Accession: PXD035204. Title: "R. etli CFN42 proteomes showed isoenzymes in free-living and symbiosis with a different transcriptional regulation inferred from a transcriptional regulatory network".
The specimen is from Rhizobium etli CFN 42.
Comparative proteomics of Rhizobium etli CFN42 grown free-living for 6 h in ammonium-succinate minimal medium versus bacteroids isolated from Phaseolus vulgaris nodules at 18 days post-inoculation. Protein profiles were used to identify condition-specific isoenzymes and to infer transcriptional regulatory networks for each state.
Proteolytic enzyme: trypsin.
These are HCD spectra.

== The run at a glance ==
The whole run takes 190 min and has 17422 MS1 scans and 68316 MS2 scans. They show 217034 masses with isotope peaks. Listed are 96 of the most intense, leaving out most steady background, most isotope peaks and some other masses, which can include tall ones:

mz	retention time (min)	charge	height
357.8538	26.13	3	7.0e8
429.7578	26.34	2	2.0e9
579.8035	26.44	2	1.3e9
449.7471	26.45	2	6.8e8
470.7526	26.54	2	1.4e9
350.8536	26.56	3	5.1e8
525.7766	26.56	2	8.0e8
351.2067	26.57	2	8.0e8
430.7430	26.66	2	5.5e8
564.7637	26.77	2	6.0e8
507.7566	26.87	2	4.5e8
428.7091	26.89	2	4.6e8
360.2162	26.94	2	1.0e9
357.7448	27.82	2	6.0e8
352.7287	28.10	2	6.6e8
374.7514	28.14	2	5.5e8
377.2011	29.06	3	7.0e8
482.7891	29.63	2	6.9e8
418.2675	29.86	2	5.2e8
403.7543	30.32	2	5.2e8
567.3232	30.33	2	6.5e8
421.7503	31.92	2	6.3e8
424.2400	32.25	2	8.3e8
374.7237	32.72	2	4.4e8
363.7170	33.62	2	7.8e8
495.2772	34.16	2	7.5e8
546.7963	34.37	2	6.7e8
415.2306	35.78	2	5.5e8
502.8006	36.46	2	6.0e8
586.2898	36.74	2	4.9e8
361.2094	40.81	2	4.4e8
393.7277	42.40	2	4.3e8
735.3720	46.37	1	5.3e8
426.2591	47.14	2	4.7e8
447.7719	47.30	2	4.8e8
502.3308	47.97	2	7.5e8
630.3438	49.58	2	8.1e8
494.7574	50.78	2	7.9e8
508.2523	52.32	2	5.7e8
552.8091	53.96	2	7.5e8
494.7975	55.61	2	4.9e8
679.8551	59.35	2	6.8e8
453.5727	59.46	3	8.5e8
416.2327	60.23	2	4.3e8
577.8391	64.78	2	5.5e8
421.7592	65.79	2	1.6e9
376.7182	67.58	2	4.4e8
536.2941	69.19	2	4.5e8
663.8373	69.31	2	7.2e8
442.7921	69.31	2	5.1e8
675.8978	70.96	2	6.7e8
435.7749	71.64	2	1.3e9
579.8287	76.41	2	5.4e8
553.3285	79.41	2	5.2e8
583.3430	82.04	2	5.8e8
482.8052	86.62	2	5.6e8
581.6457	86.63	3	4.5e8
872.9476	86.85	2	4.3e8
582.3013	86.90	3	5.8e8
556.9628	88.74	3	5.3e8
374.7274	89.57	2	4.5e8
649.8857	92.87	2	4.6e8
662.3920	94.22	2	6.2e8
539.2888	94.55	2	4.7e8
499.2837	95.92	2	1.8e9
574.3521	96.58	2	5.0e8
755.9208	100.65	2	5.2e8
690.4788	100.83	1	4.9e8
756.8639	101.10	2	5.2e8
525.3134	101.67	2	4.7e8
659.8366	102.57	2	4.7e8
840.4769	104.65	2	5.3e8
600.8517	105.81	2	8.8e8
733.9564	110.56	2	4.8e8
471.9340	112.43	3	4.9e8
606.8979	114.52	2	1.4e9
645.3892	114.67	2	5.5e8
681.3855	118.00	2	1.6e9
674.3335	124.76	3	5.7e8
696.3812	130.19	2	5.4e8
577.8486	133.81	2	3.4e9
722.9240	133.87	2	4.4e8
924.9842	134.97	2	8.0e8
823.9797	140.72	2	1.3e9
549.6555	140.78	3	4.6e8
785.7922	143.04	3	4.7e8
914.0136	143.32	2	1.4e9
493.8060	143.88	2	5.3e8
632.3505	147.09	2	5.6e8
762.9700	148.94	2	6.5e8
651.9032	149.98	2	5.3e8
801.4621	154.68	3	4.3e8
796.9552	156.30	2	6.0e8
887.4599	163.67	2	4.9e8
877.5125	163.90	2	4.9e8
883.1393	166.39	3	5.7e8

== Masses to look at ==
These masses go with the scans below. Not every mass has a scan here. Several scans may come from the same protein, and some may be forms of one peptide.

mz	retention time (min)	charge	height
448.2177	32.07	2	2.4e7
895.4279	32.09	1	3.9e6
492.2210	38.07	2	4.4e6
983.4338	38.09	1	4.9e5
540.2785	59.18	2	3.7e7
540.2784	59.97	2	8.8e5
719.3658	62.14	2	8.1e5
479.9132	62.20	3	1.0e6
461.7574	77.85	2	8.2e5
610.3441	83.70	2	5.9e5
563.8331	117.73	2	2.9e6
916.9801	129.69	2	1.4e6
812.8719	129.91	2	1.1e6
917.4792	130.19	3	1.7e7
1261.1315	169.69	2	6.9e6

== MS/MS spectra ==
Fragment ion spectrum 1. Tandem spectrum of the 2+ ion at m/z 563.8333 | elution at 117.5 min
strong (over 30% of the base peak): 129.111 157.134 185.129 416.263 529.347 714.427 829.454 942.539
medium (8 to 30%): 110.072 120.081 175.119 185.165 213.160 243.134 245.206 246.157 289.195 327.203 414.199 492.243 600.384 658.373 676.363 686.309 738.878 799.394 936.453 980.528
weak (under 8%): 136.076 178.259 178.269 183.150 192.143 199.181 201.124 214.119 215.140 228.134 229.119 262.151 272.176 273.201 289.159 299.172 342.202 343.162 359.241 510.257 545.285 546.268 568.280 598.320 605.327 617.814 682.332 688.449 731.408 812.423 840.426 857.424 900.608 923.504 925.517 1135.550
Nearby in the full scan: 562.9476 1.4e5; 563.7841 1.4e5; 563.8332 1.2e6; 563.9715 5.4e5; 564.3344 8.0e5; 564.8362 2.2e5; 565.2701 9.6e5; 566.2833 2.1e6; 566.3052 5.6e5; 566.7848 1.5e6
Suggested sequence: AIIDNAIGLAR
Conf.: confident
Ion assignments:
157.13 a2
175.12 y1
185.13 b2
201.12 internal ID-CO
229.12 internal ID
246.16 y2
299.17 internal NAI
342.20 internal IID
343.16 internal IDN
359.24 y3
414.20 internal IDNA
416.26 y4
510.26 b5-NH3
529.35 y5
598.32 b6
600.38 y6
714.43 y7
812.42 y8-NH3
829.45 y8
925.52 y9-NH3
942.54 y9

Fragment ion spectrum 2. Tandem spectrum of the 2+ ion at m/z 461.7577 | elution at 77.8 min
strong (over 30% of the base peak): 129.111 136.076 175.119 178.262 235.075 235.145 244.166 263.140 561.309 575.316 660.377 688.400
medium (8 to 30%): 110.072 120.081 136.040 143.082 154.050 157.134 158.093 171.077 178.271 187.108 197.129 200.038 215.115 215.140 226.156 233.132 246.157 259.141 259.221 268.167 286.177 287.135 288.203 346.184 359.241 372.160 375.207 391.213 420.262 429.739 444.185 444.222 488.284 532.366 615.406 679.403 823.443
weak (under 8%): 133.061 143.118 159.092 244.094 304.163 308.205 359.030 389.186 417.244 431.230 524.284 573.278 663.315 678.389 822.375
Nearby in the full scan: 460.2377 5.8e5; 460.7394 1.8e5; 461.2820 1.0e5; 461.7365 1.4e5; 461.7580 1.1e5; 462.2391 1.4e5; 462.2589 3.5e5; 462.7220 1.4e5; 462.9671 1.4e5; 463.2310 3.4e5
Suggested sequence: VYVSVMPK
Conf.: confident
Ion assignments:
136.08 immonium Y
226.16 y2-H2O
235.15 a2
244.17 y2
263.14 b2
268.17 internal VSV-H2O
286.18 internal VSV
375.21 y3
431.23 b4-H2O
561.31 y5
660.38 y6
823.44 y7
Another precursor seems to contribute: SM[Oxidation]LSALER, charge 2, m/z 461.74; its peaks: y1 175.12, b2 235.08, y2 304.16, y3 417.24, y4 488.28, y5 575.32, y6 688.40

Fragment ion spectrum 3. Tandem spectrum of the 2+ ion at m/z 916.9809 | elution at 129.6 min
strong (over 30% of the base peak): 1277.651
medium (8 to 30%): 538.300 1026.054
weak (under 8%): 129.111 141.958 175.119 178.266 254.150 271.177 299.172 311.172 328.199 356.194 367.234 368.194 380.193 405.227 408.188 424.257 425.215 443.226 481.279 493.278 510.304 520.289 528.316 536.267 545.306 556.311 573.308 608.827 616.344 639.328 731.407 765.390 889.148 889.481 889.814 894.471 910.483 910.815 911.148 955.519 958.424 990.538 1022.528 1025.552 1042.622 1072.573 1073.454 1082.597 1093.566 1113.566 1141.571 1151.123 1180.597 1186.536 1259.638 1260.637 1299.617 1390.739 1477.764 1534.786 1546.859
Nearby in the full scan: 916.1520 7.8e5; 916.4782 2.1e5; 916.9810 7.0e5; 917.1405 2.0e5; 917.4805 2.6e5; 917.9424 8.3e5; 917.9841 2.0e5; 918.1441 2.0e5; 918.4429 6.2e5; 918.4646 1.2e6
Suggested sequence: AGGLGSLPSAQYSVEQLR
Conf.: confident
Ion assignments:
175.12 y1
271.18 y2-NH3
299.17 b4
328.20 a5
356.19 b5
425.22 b6-H2O
443.23 b6
528.32 a7
538.30 b7-H2O
545.31 y4
556.31 b7
639.33 y11^2
731.41 y6
894.47 y7
1022.53 y8
1093.57 y9
1180.60 y10
1259.64 y11-H2O
1260.64 y11-H2O isotope
1277.65 y11
1390.74 y12
1477.76 y13
1534.79 y14

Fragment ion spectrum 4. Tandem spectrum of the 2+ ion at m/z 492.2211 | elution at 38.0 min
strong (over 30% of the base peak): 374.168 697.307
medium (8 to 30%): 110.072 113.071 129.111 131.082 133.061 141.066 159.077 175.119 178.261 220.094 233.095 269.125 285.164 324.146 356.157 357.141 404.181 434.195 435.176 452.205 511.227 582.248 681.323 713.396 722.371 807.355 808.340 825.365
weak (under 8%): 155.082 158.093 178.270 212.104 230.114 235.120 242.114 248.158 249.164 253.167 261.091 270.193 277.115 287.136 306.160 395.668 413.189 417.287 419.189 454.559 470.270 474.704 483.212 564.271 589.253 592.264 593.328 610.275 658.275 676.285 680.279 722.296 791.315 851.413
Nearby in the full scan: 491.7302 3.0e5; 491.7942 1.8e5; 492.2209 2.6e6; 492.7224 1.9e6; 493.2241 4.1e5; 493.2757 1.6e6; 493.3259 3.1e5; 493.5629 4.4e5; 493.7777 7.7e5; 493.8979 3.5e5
Suggested sequence: GTQWHPGSN
Conf.: confident
Ion assignments:
110.07 immonium H
131.08 a2
133.06 y1
141.07 b2-H2O
155.08 internal PG
159.08 b2
212.10 internal TQ-H2O
220.09 y2
230.11 internal TQ
235.12 internal HP
242.11 internal PGS
269.13 b3-H2O
277.12 y3
287.14 b3
324.15 internal WH
356.16 y4-H2O
357.14 y4-NH3
374.17 y4
404.18 y7-H2O^2
413.19 y7^2
452.21 internal QWH
483.21 precursor-H2O^2
511.23 y5
592.26 b5-H2O
610.28 b5
680.28 y6-NH3
697.31 y6
807.36 y7-H2O
808.34 y7-NH3
825.37 y7

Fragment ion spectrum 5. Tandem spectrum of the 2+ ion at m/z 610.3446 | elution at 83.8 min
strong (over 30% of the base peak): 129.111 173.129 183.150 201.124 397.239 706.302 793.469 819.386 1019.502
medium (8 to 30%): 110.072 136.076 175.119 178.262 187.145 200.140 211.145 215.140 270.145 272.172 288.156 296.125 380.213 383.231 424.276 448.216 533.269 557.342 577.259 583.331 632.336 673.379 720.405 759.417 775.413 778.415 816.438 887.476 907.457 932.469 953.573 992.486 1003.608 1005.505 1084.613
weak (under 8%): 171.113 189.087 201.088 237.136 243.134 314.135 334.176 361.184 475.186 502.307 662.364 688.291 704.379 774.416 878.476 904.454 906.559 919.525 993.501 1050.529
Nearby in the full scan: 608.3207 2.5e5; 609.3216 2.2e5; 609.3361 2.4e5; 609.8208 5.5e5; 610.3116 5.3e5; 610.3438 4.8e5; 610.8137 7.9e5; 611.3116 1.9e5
Suggested sequence: DTPLPITVHAR
Conf.: confident
Ion assignments:
110.07 immonium H
175.12 y1
189.09 a2
296.13 b3-H2O
314.14 b3
397.24 y7^2
502.31 y9^2
583.33 y5
793.47 y7
906.56 y8
1003.61 y9
Another precursor seems to contribute: SISLIEESGER, charge 2, m/z 610.31; its peaks: b2 201.12, b3 288.16, y3 361.18, y4 448.22, y5 577.26, y6 706.30, y7 819.39, y8 932.47, y9 1019.50

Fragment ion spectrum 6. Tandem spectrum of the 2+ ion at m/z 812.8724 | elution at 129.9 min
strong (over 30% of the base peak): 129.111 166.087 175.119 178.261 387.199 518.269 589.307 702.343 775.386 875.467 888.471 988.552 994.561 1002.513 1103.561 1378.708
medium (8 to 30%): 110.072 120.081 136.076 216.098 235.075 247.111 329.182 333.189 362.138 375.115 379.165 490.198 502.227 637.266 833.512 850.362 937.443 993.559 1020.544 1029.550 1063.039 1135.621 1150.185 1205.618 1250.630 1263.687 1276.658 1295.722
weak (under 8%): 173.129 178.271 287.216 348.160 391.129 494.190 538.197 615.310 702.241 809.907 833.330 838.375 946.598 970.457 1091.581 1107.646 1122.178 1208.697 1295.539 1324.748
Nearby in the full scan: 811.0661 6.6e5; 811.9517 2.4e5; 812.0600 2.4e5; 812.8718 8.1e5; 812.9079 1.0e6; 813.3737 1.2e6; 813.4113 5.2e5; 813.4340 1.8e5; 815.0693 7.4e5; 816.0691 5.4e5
Suggested sequence: GSDDFTNLWAGQSAR
Conf.: confident
Ion assignments:
120.08 immonium F
175.12 y1
329.18 internal TNL
333.19 y3
375.12 b4
518.27 y5
589.31 y6
775.39 y7
833.33 b8-NH3
850.36 b8
888.47 y8
1002.51 y9
1103.56 y10
1250.63 y11

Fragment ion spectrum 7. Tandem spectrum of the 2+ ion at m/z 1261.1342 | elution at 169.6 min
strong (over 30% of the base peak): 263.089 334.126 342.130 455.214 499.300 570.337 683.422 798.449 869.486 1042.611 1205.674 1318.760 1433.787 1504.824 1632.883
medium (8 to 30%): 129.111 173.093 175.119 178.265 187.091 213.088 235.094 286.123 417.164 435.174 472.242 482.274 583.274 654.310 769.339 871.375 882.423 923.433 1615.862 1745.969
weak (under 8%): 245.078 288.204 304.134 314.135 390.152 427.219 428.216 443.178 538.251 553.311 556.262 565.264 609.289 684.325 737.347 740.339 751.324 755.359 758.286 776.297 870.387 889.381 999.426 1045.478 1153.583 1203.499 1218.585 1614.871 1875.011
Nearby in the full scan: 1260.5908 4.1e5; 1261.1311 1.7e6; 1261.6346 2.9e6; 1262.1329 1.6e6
Suggested sequence: no reliable match

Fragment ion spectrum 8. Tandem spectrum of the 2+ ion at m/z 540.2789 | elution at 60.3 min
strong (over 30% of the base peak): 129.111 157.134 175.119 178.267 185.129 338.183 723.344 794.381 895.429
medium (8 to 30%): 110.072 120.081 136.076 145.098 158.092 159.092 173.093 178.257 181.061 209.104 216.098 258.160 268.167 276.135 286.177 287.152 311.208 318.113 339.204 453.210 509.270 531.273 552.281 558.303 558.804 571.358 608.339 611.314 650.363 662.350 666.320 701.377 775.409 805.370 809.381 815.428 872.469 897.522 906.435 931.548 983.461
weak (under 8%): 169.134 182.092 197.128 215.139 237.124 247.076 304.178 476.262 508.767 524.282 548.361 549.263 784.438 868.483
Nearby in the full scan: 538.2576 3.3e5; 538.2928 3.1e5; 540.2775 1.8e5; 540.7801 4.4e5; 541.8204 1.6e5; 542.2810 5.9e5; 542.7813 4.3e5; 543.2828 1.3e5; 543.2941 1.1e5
Suggested sequence: ALTAGNVDYR
Conf.: confident
Ion assignments:
136.08 immonium Y
145.10 internal TA-CO
157.13 a2
158.09 y1-NH3
173.09 internal TA
175.12 y1
185.13 b2
197.13 internal LT-H2O
215.14 internal LT
268.17 b3-H2O
286.18 b3
338.18 y2
339.20 b4-H2O
453.21 y3
531.27 precursor-H2O^2
552.28 y4
666.32 y5
723.34 y6
794.38 y7
895.43 y8

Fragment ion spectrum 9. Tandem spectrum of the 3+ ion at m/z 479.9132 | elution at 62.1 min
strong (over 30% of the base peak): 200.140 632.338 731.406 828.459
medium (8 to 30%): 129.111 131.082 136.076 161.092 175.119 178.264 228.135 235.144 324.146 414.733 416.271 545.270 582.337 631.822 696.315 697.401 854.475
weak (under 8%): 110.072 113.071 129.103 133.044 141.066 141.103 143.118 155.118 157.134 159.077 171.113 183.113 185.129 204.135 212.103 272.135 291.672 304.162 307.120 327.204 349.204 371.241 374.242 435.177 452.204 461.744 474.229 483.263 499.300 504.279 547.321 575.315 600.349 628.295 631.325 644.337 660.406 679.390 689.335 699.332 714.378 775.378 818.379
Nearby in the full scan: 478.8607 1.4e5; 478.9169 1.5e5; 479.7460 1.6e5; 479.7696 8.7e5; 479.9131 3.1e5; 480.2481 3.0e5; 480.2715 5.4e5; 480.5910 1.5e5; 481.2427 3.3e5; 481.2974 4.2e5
Compared with scan 4, the neutral mass is about 454.29 Da heavier. Recurring here: that scan's b2. Moved by the same mass: scan 4's y3 to 731.41 (y8 here), y4 to 828.46 (y9 here).
Suggested sequence: GTQWHPGSNVGLGK
Conf.: fairly confident
Ion assignments:
110.07 immonium H
129.10 y1-H2O
131.08 a2
141.07 b2-H2O
159.08 b2
204.14 y2
228.14 internal GLG
327.20 internal VGLG
374.24 y4
414.73 y9^2
452.20 internal QWH
483.26 y10^2
631.33 y12-H2O^2
631.82 y12-NH3^2
714.38 y8-NH3
731.41 y8
828.46 y9
Another precursor seems to contribute: ALMVAPSDR, charge 2, m/z 480.25; its peaks: y1 175.12, b2 185.13, y4 474.23, y5 545.27, y6 644.34, y7 775.38

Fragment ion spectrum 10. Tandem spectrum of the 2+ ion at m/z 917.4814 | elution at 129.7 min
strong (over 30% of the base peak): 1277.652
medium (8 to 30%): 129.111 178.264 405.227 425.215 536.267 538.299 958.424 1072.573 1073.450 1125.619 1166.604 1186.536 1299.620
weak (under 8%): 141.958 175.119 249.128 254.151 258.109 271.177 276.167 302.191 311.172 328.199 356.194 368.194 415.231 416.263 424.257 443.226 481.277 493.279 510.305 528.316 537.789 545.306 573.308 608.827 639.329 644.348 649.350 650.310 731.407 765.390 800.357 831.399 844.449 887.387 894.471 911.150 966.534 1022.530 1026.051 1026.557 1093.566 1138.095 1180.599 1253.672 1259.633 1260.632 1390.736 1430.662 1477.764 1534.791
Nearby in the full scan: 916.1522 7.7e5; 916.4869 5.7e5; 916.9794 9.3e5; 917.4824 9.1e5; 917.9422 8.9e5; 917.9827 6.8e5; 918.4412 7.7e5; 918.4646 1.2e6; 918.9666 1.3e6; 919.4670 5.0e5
Suggested sequence: AGGLGSLPSAQYSVEQLR isolated at M+1
Conf.: confident
Ion assignments:
175.12 y1
258.11 internal EQ
271.18 y2-NH3
328.20 a5
356.19 b5
415.23 a6
416.26 y3
425.22 b6-H2O
443.23 b6
538.30 b7-H2O
545.31 y4
639.33 y11^2
731.41 y6
894.47 y7
1022.53 y8
1093.57 y9
1180.60 y10
1259.63 y11-H2O
1260.63 y11-NH3
1277.65 y11
1390.74 y12
1477.76 y13
1534.79 y14

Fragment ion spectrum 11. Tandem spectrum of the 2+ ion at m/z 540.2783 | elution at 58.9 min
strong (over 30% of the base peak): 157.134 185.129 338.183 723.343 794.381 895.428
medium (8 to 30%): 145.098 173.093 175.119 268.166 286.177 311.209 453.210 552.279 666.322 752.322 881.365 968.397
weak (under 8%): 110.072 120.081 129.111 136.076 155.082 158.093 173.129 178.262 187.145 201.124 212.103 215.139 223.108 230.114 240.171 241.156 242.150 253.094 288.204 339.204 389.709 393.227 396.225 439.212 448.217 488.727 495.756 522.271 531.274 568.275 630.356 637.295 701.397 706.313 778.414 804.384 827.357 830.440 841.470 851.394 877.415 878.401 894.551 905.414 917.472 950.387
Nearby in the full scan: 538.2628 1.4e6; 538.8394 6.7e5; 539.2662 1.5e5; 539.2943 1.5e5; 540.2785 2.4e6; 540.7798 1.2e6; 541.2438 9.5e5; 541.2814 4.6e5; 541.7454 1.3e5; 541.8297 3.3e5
The same precursor as scan 8. The peaks in common include that scan's y1, y2, y3, y4, y5, y6, y7 and y8.
Suggested sequence: ALTAGNVDYR
Conf.: confident
Ion assignments:
136.08 immonium Y
145.10 internal TA-CO
155.08 internal TA-H2O
157.13 a2
158.09 y1-NH3
173.09 internal TA
175.12 y1
185.13 b2
187.15 internal LT-CO
212.10 internal TAG-H2O
215.14 internal LT
230.11 internal TAG
268.17 b3-H2O
286.18 b3
338.18 y2
339.20 b4-H2O
396.23 b5-H2O
439.21 y8-H2O^2
448.22 y8^2
453.21 y3
495.76 y9-H2O^2
531.27 precursor-H2O^2
552.28 y4
666.32 y5
706.31 y6-NH3
723.34 y6
794.38 y7
877.42 y8-H2O
878.40 y8-NH3
895.43 y8

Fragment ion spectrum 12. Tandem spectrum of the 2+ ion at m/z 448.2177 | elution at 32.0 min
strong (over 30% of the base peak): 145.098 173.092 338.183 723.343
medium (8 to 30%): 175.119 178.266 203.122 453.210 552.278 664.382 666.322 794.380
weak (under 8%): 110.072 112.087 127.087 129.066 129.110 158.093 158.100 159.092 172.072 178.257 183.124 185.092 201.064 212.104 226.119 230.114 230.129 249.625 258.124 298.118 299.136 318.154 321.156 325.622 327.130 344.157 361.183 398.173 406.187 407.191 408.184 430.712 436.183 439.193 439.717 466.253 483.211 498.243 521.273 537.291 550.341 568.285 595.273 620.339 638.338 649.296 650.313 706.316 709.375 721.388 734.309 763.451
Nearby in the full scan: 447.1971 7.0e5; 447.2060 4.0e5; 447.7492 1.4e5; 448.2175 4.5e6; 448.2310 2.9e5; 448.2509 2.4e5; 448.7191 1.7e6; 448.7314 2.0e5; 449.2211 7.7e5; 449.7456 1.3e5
Against scan 11, this peptide measures about 184.12 Da lighter. Shared peaks include scan 11's y1, y2, y3, y4, y5, y6 and y7.
Suggested sequence: TAGNVDYR
Conf.: confident
Ion assignments:
112.09 immonium R-NH3
129.07 internal AG
145.10 a2
158.09 y1-NH3
172.07 internal GN
173.09 b2
175.12 y1
212.10 b3-H2O
230.11 b3
321.16 y2-NH3
327.13 b4-NH3
338.18 y2
344.16 b4
436.18 y3-NH3
453.21 y3
552.28 y4
649.30 y5-NH3
666.32 y5
706.32 y6-NH3
723.34 y6
794.38 y7

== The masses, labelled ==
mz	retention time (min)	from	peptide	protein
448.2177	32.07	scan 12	TAGNVDYR	rpmA
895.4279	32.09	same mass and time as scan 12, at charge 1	TAGNVDYR	rpmA
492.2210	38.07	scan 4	GTQWHPGSN	rpmA
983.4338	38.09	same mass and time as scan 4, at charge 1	GTQWHPGSN	rpmA
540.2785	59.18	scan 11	ALTAGNVDYR	rpmA
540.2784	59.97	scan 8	ALTAGNVDYR	rpmA
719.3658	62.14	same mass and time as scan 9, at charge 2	GTQWHPGSNVGLGK	rpmA
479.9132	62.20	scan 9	GTQWHPGSNVGLGK	rpmA
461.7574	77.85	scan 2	VYVSVMPK	rpmA
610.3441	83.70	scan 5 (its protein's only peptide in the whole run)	DTPLPITVHAR	Putative nitrogen fixation protein (B3Q2S8) (rests on one peptide)
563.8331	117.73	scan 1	AIIDNAIGLAR	Universal stress UspA protein (Q8KKU4)
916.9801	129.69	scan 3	AGGLGSLPSAQYSVEQLR	Nitronate monooxygenase (Q2JYA8)
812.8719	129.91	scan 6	GSDDFTNLWAGQSAR	Nitronate monooxygenase (Q2JYA8)
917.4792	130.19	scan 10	AGGLGSLPSAQYSVEQLR isolated at M+1	Nitronate monooxygenase (Q2JYA8)
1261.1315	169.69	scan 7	unknown	-

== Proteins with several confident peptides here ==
- Scans 2, 4, 8, 9, 11 and 12: 5 peptides of Large ribosomal subunit protein bL27 (rpmA, Q2K2Y0). These scans cover residues 42-55, 61-70 and 77-84 of its 89 residues.
- Scans 3, 6 and 10: 2 peptides of Nitronate monooxygenase (RHE_PF00539, Q2JYA8). These scans cover residues 94-111 and 374-388 of its 432 residues.